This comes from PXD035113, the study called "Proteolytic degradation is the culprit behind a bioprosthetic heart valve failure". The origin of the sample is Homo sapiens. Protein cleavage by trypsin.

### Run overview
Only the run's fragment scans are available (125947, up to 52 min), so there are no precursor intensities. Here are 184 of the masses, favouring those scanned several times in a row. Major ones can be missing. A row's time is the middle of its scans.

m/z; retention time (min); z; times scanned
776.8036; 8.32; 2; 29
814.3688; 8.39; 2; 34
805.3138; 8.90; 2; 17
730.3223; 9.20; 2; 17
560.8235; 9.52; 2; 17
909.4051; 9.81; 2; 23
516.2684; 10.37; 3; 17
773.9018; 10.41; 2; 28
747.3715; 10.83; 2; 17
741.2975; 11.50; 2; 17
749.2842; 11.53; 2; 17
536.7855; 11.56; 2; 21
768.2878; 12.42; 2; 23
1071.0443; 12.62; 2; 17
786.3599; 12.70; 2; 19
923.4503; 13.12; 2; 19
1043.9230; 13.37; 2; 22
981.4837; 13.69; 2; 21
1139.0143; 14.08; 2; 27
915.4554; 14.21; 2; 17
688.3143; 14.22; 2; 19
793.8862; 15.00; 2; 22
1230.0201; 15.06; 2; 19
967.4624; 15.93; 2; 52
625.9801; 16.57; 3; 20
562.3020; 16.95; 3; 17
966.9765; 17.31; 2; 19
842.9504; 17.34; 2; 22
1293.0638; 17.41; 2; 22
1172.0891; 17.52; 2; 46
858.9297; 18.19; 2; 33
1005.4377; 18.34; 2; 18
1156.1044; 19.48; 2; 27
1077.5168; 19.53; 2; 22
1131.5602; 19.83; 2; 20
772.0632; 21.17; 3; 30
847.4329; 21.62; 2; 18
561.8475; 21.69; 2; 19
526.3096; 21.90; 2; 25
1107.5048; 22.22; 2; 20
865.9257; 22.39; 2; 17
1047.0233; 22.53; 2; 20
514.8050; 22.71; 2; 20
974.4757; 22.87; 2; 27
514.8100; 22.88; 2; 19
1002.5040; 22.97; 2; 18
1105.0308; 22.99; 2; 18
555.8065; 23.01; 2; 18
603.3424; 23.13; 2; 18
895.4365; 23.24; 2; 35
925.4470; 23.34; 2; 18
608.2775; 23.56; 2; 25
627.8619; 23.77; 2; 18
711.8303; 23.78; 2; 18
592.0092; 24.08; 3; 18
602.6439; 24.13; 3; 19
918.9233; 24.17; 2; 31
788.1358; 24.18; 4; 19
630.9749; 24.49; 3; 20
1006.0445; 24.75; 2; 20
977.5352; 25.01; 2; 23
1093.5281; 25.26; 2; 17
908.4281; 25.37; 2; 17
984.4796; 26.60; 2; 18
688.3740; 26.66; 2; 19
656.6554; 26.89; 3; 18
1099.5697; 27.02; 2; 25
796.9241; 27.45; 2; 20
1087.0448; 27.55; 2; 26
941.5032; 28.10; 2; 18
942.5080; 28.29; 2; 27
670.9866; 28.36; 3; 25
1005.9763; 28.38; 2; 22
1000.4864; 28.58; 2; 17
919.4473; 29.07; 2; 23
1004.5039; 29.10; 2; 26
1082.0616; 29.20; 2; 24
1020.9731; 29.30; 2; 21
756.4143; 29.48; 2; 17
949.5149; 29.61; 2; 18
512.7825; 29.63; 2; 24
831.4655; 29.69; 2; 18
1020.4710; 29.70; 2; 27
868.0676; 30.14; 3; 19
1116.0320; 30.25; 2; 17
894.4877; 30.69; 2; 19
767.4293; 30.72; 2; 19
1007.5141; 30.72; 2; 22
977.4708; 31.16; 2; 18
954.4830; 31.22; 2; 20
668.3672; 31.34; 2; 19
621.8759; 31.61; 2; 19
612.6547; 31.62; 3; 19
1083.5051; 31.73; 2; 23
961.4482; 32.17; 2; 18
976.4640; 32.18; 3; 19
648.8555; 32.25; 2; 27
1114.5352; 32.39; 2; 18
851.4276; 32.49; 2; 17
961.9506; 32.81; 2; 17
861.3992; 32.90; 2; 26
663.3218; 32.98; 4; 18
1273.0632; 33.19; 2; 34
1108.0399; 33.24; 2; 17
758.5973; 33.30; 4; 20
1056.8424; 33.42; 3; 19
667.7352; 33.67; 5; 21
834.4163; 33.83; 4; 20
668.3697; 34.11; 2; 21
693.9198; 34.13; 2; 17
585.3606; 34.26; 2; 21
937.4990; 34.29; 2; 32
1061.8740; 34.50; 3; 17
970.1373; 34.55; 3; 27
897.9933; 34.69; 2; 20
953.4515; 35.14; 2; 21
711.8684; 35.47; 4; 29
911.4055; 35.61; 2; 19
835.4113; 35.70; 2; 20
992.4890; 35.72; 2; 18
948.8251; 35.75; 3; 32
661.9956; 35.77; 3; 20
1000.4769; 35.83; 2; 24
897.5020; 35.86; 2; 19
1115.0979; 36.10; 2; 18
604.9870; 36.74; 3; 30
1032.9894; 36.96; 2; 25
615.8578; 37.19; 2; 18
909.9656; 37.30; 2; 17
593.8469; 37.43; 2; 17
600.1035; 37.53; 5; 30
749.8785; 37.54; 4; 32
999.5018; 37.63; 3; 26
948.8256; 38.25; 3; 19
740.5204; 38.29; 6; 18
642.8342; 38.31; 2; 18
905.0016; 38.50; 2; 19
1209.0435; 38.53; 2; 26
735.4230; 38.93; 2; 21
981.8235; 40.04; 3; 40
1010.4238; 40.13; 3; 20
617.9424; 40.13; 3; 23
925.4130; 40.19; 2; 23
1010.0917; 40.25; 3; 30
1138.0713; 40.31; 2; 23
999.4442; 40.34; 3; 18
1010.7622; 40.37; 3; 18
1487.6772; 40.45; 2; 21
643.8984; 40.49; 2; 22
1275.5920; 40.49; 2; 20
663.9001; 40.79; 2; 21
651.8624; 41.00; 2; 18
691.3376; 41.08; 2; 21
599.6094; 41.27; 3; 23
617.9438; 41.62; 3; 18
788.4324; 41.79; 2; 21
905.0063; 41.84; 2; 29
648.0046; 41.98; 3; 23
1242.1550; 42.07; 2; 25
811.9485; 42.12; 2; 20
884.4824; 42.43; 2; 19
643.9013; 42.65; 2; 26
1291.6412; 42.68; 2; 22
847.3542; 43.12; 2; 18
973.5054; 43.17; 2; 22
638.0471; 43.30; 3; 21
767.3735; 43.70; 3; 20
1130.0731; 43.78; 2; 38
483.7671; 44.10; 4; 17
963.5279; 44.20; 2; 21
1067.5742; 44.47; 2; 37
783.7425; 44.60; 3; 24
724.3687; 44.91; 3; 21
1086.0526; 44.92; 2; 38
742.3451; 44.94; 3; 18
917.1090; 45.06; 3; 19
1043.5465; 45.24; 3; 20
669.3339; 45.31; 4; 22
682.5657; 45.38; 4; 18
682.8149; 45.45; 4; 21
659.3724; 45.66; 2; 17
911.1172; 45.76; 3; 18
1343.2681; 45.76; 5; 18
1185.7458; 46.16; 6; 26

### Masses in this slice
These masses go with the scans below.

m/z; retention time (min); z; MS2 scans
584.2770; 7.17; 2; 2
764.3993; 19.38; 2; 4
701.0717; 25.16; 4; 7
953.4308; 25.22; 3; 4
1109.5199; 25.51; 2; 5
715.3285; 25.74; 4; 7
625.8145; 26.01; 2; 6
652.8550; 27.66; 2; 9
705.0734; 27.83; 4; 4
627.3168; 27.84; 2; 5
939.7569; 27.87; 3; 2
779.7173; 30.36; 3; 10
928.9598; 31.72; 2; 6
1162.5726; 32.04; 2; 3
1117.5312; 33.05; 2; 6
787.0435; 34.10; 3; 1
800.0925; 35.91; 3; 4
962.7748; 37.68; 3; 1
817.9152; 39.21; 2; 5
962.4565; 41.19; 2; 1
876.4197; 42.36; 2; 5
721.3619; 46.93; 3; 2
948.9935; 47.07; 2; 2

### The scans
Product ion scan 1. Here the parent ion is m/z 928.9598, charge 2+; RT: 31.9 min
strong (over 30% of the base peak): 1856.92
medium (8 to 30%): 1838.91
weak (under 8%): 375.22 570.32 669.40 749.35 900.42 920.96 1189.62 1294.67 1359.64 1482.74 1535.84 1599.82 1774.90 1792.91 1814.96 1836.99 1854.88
Peptide: EQLKAVM[Oxidation]DDFAAFVEK, 90%
Annotated peaks:
375.22 y3
1599.82 y14
570.32 b5
669.40 b6
1856.92 prec

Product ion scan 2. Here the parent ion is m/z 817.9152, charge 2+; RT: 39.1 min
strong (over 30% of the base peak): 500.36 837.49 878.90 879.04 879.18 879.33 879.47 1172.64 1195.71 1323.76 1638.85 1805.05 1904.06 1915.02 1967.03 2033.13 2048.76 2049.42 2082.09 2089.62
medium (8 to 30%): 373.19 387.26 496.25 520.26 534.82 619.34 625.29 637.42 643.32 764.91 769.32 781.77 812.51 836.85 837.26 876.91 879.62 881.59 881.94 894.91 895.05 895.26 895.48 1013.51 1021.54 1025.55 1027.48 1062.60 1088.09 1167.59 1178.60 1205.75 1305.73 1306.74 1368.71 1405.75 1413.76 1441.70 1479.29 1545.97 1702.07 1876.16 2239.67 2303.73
Peptide: unidentified

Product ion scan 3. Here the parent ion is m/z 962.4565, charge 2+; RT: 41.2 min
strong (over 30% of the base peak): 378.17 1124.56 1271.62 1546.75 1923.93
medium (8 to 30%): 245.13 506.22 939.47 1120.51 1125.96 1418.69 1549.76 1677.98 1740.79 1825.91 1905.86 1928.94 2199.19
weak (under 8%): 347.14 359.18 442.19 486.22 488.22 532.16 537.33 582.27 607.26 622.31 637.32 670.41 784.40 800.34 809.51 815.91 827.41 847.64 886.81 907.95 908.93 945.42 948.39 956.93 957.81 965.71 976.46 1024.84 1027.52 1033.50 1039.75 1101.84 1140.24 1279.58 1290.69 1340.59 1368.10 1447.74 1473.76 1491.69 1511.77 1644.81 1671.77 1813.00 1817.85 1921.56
Peptide: MSAQTHGLLGQFFQPFD, 85%; alternatively something else, 15%
Annotated peaks:
378.17 y3
506.22 y4
939.47 b9
1124.56 b11
1271.62 b12
1418.69 b13
1546.75 b14
488.22 y4-H2O

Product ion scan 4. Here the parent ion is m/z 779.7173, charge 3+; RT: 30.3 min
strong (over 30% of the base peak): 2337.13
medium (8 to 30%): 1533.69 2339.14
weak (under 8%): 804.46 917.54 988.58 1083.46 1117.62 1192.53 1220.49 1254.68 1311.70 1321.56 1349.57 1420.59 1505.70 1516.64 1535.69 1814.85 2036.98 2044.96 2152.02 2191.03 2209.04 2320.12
Peptide: KGDTFSC[Carbamidomethyl]MVGHEALPLAFTQK, 99%
Annotated peaks:
804.46 y7
917.54 y8
988.58 y9
1117.62 y10
1254.68 y11
1311.70 y12
2036.98 y18
2152.02 y19
2209.04 y20
1083.46 b10
1349.57 b12
1420.59 b13
1533.69 b14
1814.85 b17
2191.03 b20
1516.64 b14-NH3
2044.96 b19-H2O
1321.56 a12
2337.13 prec

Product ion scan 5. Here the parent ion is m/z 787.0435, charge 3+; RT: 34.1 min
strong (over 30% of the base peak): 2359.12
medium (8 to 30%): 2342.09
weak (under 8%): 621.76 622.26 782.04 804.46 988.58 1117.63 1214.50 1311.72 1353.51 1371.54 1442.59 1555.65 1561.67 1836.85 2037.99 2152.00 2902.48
Peptide: KGDTFSC[Carbamidomethyl]MVGHEALPLAFTQK and a sodium ion in place of a proton (+21.982 Da), position not fixed by the fragments, 40%; alternatively something else, 60%
Annotated peaks:
804.46 y7
988.58 y9
1117.63 y10
1311.72 y12
621.76 b11++
1371.54 b12
1442.59 b13
1555.65 b14
1836.85 b17
1353.51 b12-H2O
2359.12 prec

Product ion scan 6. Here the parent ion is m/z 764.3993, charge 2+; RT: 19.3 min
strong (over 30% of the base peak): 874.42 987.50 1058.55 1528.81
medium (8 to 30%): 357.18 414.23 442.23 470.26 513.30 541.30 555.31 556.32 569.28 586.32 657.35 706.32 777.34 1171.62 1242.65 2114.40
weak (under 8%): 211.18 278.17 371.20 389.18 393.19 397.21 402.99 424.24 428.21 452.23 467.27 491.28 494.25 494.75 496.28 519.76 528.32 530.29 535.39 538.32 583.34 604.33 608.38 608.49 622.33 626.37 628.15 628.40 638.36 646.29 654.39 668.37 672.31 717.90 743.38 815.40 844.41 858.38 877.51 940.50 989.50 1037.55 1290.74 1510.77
Peptide: DLGALRQEPGSQTR, 90%
Annotated peaks:
1058.55 y9
1171.62 y10
586.32 y10++
1242.65 y11
357.18 b4
470.26 b5
626.37 b6
442.23 b8++
1037.55 b10

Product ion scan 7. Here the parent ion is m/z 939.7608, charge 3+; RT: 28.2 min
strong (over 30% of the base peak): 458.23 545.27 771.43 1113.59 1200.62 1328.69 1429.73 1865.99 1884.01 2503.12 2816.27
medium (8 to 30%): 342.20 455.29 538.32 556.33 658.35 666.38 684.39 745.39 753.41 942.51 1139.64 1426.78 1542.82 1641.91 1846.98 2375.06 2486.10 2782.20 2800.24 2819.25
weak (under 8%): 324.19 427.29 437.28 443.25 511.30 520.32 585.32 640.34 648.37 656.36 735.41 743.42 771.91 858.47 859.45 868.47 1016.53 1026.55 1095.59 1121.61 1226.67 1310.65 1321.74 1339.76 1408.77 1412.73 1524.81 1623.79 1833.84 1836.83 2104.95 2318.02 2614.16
Peptide: WQQGNVFSC[Carbamidomethyl]SVM[Oxidation]HEALHNHYTQK, 25%; alternatively something else, 75%
Annotated peaks:
1623.79 y13
2104.95 y17
2318.02 y19
2375.06 y20
2503.12 y21
2486.10 y21-NH3
2614.16 y22-NH3

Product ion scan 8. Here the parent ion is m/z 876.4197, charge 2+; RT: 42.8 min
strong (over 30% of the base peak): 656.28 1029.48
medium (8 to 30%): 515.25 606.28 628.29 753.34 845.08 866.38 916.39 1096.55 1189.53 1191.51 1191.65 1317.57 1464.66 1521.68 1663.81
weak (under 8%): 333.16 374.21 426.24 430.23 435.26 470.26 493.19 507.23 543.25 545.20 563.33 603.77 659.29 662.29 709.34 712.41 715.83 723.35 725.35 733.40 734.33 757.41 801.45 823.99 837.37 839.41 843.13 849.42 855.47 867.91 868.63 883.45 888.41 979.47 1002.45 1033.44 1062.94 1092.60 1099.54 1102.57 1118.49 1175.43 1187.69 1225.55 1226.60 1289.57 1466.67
Peptide: C[Carbamidomethyl]RDQ[Ammonia-loss]LPYIC[Carbamidomethyl]QFGIV, 70%; alternatively something else, 30%
Annotated peaks:
435.26 y4
563.33 y5
723.35 y6
1096.55 y9
656.28 b5
753.34 b6
916.39 b7
1029.48 b8
515.25 b8++
1189.53 b9
1317.57 b10
659.29 b10++
1464.66 b11
1521.68 b12
628.29 a5
888.41 a7
867.91 prec-NH3++
333.16 QFG internal
374.21 LPY internal
493.19 C[Carbamidomethyl]QFG internal
662.29 PYIC[Carbamidomethyl]Q internal

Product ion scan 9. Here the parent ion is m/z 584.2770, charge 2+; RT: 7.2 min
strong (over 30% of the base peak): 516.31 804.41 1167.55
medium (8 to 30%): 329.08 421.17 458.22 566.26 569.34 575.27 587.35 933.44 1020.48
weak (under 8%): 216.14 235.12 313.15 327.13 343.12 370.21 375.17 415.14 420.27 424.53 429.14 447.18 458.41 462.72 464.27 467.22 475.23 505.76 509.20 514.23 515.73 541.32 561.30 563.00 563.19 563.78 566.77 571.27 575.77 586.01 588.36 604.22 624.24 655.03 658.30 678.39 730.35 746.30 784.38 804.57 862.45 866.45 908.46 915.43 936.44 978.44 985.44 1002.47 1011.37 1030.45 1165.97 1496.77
Peptide: FSEGC[Carbamidomethyl]APGSKK, 99%
Annotated peaks:
516.31 y5
587.35 y6
804.41 y8
933.44 y9
467.22 y9++
1020.48 y10
421.17 b4
569.34 y6-H2O
730.35 y7-NH3
915.43 y9-H2O
458.22 y9-H2O++
1002.47 y10-H2O
563.19 b5-H2O
575.27 prec-H2O++
575.77 prec-NH3++
1167.55 prec
216.14 SK internal
370.21 PGSK internal

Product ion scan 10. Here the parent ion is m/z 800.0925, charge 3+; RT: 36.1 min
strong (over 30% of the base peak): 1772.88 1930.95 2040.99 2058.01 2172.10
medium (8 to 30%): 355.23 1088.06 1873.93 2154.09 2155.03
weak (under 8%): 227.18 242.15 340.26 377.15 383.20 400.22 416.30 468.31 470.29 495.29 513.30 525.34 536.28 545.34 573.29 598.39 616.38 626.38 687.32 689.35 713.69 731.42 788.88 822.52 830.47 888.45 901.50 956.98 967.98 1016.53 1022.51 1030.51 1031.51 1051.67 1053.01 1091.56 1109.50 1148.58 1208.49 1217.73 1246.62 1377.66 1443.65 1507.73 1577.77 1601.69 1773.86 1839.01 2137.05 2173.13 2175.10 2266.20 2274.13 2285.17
Peptide: ILLQGTPVAQMTEDAVDAERLK, 95%
Annotated peaks:
416.30 y3
545.34 y4
616.38 y5
731.42 y6
830.47 y7
901.50 y8
1016.53 y9
573.29 y10++
1246.62 y11
1377.66 y12
788.88 y14++
1772.88 y16
1873.93 y17
1930.95 y18
2172.10 y20
2285.17 y21
227.18 b2
340.26 b3
468.31 b4
525.34 b5
626.38 b6
822.52 b8
956.98 y18-H2O++
2040.99 y19-H2O
2154.09 y20-H2O
2155.03 y20-NH3
598.39 a6
242.15 LQ internal

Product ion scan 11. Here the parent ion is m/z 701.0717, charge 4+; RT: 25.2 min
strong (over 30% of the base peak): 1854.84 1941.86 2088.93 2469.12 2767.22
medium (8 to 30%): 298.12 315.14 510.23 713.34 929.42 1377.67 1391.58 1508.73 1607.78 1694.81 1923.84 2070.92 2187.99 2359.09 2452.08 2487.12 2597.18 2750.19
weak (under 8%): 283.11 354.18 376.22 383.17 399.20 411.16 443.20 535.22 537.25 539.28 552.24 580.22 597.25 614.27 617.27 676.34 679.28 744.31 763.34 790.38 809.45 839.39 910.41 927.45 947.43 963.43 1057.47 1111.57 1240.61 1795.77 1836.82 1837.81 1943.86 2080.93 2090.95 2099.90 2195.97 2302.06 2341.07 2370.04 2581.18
Peptide: WQQGNVFSC[Carbamidomethyl]SVMHEALHNHYTQK, 99%
Annotated peaks:
376.22 y3
539.28 y4
676.34 y5
790.38 y6
927.45 y7
1111.57 y9
1240.61 y10
1377.67 y11
1607.78 y13
1694.81 y14
1854.84 y15
1941.86 y16
2088.93 y17
2187.99 y18
2302.06 y19
2359.09 y20
2487.12 y21
315.14 b2
443.20 b3
614.27 b5
713.34 b6
947.43 b8
839.39 y14-NH3++
1836.82 y15-H2O
1837.81 y15-NH3
1923.84 y16-H2O
2070.92 y17-H2O
2341.07 y20-H2O
2469.12 y21-H2O
2597.18 y22-H2O
298.12 b2-NH3
597.25 b5-NH3
929.42 b8-H2O
399.20 QGNV internal

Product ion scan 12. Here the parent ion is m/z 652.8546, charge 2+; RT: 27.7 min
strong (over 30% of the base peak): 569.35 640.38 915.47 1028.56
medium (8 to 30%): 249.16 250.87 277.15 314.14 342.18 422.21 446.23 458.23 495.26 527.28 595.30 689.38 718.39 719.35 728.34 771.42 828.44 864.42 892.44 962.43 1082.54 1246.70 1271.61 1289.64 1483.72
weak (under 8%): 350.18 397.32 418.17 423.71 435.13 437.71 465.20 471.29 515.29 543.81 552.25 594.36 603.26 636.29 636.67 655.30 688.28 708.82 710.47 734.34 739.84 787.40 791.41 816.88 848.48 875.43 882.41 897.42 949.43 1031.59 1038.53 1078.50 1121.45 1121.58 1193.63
Peptide: IYISGMAPRPSL, 99%
Annotated peaks:
569.35 y5
640.38 y6
771.42 y7
828.44 y8
915.47 y9
1028.56 y10
277.15 b2

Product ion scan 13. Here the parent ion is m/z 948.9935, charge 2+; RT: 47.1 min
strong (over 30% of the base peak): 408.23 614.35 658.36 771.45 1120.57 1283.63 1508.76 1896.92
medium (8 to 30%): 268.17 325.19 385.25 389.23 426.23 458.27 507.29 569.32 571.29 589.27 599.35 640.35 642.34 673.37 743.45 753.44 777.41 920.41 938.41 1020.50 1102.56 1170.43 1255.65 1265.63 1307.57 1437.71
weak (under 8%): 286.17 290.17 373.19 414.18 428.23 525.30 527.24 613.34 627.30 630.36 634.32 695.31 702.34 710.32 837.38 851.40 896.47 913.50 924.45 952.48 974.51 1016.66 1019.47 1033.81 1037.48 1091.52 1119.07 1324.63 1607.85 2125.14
Peptide: ATLVC[Carbamidomethyl]LISDFYPGAVTVA, 99%
Annotated peaks:
290.17 y3
614.35 y7
777.41 y8
286.17 b3
385.25 b4
658.36 b6
771.45 b7
1120.57 b10
1283.63 b11
1437.71 b13
1508.76 b14
268.17 b3-H2O
640.35 b6-H2O
753.44 b7-H2O
1102.56 b10-H2O
1265.63 b11-H2O
630.36 a6
743.45 a7
325.19 PGAV internal
373.19 LVC[Carbamidomethyl] internal
525.30 PGAVTV internal

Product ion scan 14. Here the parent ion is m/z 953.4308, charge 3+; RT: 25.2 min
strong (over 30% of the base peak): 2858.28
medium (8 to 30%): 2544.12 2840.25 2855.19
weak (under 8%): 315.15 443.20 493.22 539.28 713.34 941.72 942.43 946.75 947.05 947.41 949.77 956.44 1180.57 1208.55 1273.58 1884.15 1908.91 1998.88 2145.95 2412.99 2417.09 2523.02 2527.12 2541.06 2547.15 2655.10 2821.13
Peptide: WQQGNVFSC[Carbamidomethyl]SVMHEALHNH[Carbamidomethyl]YTQK, 10%; alternatively WQQGNVFSC[Carbamidomethyl]SVMHEALH[Carbamidomethyl]NHYTQK, 10%; alternatively WQQGNVFSC[Carbamidomethyl]SVMH[Carbamidomethyl]EALHNHYTQK, 10%; alternatively something else, 70%
The site of the modification is ambiguous.
Annotated peaks (first sequence):
539.28 y4
956.44 y15++
1998.88 y16
2145.95 y17
1208.55 y20++
2544.12 y21
315.15 b2
443.20 b3
713.34 b6
947.41 y15-H2O++
2527.12 y21-NH3
2858.28 prec

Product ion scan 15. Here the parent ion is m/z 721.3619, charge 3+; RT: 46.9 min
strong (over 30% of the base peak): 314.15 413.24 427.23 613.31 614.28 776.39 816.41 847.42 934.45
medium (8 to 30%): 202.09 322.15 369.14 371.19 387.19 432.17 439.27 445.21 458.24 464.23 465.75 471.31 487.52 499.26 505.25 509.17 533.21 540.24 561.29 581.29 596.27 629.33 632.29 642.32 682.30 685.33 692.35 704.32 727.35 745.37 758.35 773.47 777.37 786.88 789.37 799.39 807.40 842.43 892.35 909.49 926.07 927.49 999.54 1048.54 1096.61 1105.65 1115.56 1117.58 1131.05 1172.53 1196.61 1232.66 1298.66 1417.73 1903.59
Peptide: STQDTVIALDALSAYWIASH, 99%
Annotated peaks:
314.15 y3
427.23 y4
613.31 y5
776.39 y6
847.42 y7
934.45 y8
1417.73 y13
692.35 y19+++
432.17 b4
533.21 b5
632.29 b6
745.37 b7
816.41 b8
1115.56 b11
758.35 y6-H2O
614.28 b6-H2O
727.35 b7-H2O
799.39 b8-NH3
1298.66 b13-NH3
387.19 DALS internal
413.24 IALD internal
458.24 WIAS internal

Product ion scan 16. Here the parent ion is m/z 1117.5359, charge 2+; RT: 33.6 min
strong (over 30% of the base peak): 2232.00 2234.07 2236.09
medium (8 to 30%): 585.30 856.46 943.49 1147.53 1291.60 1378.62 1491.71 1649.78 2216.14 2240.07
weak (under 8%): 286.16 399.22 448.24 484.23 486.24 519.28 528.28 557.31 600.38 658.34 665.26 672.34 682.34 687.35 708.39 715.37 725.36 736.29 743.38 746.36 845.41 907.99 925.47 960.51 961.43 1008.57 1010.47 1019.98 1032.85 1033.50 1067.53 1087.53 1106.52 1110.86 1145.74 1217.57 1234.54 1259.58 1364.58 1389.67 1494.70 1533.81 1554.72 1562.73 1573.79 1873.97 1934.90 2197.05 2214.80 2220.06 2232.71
Peptide: GLEWVSAISGSGGSTYYADSVK, 99%
Annotated peaks:
448.24 y4
519.28 y5
682.34 y6
845.41 y7
1033.50 y9
1147.53 y11
1291.60 y13
1378.62 y14
1491.71 y15
746.36 y15++
1562.73 y16
1649.78 y17
1934.90 y19
486.24 b4
585.30 b5
672.34 b6
743.38 b7
856.46 b8
943.49 b9
1087.53 b11
1389.67 b15
725.36 b7-H2O
925.47 b9-H2O
557.31 a5
2234.07 prec
528.28 LEWV internal

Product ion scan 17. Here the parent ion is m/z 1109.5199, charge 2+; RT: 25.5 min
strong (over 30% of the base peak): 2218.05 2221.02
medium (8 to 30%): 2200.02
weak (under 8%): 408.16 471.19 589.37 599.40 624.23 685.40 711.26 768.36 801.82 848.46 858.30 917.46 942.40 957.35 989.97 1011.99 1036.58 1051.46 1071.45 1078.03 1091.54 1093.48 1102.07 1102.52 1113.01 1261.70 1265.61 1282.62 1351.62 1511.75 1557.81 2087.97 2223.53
Peptide: STGKPTLYNVSLVM[Oxidation]SDTAGTC[Carbamidomethyl], 90%
Annotated peaks:
408.16 y4
624.23 y6
711.26 y7
858.30 y8
957.35 y9
685.40 b7
848.46 b8
1261.70 b12
1011.99 b20-NH3++
2218.05 prec

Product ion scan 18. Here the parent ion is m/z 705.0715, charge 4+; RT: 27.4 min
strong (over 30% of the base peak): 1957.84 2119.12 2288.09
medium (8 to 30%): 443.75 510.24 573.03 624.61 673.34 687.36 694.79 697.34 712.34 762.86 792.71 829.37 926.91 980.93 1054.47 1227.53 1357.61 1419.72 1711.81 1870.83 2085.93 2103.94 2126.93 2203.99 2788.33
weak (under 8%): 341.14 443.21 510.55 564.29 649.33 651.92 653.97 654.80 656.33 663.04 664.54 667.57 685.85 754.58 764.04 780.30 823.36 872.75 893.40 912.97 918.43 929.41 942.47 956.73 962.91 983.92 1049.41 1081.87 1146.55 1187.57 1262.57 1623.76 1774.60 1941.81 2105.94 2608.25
Peptide: unknown

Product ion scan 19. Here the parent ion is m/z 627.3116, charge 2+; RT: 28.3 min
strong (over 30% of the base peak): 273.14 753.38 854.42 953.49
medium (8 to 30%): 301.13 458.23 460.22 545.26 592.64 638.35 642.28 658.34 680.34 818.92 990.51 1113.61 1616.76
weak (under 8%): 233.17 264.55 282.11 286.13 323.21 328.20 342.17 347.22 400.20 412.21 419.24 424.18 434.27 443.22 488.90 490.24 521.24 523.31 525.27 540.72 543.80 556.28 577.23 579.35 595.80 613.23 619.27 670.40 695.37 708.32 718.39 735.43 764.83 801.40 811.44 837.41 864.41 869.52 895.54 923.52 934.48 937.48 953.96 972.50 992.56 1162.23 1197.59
Peptide: [Carbamidomethyl]-GWVTDGFSSLK, 65%; alternatively something else, 35%
Annotated peaks:
347.22 y3
638.35 y6
753.38 y7
854.42 y8
953.49 y9
301.13 b2
400.20 b3
273.14 a2

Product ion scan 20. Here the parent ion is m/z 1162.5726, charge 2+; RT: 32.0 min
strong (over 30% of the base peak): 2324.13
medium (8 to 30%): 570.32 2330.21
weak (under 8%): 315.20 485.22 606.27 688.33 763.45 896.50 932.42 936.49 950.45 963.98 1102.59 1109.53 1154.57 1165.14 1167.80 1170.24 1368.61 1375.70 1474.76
Peptide: SSNIGNNYVSWYQQLPGTAPK, 90%
Annotated peaks:
315.20 y3
570.32 y6
1102.59 y10
1375.70 y12
1474.76 y13
932.42 b9-NH3
2324.13 prec

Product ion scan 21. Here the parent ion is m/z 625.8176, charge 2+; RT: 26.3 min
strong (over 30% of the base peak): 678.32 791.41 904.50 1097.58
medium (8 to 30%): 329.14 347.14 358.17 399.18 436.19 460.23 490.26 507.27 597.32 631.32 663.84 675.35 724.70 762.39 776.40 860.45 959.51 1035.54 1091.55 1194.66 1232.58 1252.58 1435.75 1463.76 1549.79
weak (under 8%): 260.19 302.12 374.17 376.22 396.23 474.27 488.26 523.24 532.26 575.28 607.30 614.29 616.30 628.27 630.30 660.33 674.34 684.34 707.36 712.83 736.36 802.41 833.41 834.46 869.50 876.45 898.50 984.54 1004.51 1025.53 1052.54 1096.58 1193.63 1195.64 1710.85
Peptide: NTMILEIC[Carbamidomethyl]TR, 99%
Annotated peaks:
436.19 y3
678.32 y5
791.41 y6
904.50 y7
1035.54 y8
347.14 b3
460.23 b4
532.26 y4-NH3
684.34 b6-H2O
Apparently also in the isolation window: VILGAHQEVNLEPHVQEIEVSR [z=4] - y7 860.45, y8 959.51, y9 1096.58, y10 1193.63, y12 1435.75

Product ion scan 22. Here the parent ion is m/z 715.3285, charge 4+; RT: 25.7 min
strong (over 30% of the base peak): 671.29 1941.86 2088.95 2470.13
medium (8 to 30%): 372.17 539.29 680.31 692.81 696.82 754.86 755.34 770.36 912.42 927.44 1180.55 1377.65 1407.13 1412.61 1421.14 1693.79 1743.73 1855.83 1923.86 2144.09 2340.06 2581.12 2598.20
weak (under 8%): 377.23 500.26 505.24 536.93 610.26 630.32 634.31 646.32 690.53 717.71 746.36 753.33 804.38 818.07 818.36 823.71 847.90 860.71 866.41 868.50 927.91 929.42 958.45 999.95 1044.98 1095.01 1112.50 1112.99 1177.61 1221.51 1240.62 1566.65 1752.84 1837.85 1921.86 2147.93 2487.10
Compared with scan 11, this peptide measures about 57.03 Da heavier. Shared peaks include scan 11's y4, y7, y10, y11, y16, y17 and y21. Shifted by that mass: scan 11's b2 to 372.17, b5 to 671.29, b6 to 770.36.
Peptide: [Carbamidomethyl]-WQQGNVFSC[Carbamidomethyl]SVMHEALHNHYTQK, 70%; alternatively something else, 30%
Annotated peaks:
539.29 y4
927.44 y7
1240.62 y10
1377.65 y11
754.86 y12++
804.38 y13++
847.90 y14++
927.91 y15++
1941.86 y16
2088.95 y17
1044.98 y17++
2487.10 y21
372.17 b2
671.29 b5
770.36 b6
746.36 y12-NH3++
1923.86 y16-H2O
2470.13 y21-NH3
2598.20 y22-NH3
753.33 b6-NH3

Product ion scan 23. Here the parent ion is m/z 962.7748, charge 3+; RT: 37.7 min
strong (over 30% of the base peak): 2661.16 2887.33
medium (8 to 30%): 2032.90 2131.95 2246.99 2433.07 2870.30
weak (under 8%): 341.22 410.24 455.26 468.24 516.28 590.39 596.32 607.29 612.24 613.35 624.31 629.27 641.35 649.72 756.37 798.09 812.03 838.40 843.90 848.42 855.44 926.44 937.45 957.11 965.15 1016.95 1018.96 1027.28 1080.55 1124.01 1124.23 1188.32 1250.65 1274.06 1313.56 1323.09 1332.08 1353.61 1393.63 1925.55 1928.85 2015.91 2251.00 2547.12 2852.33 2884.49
Peptide: no confident match

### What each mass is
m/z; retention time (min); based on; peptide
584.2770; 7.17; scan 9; FSEGC[Carbamidomethyl]APGSKK
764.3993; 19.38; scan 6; DLGALRQEPGSQTR
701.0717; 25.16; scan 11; WQQGNVFSC[Carbamidomethyl]SVMHEALHNHYTQK
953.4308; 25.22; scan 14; WQQGNVFSC[Carbamidomethyl]SVMHEALHNH[Carbamidomethyl]YTQK (only a guess)
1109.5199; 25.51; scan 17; STGKPTLYNVSLVM[Oxidation]SDTAGTC[Carbamidomethyl]
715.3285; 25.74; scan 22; [Carbamidomethyl]-WQQGNVFSC[Carbamidomethyl]SVMHEALHNHYTQK (uncertain)
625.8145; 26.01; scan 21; NTMILEIC[Carbamidomethyl]TR
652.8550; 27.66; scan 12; IYISGMAPRPSL
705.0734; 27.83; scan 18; not assigned
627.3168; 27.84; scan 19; [Carbamidomethyl]-GWVTDGFSSLK (uncertain)
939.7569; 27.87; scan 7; WQQGNVFSC[Carbamidomethyl]SVM[Oxidation]HEALHNHYTQK (only a guess)
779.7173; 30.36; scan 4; KGDTFSC[Carbamidomethyl]MVGHEALPLAFTQK
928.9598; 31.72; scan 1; EQLKAVM[Oxidation]DDFAAFVEK
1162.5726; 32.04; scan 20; SSNIGNNYVSWYQQLPGTAPK
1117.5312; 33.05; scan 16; GLEWVSAISGSGGSTYYADSVK
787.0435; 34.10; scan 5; KGDTFSC[Carbamidomethyl]MVGHEALPLAFTQK, carrying a sodium ion in place of a proton (+21.982 Da) at an undetermined site (only a guess)
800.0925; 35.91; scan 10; ILLQGTPVAQMTEDAVDAERLK
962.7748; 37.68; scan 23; not assigned
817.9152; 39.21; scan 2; not assigned
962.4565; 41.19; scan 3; MSAQTHGLLGQFFQPFD
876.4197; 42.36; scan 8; C[Carbamidomethyl]RDQ[Ammonia-loss]LPYIC[Carbamidomethyl]QFGIV (uncertain)
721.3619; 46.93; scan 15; STQDTVIALDALSAYWIASH
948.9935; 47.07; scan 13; ATLVC[Carbamidomethyl]LISDFYPGAVTVA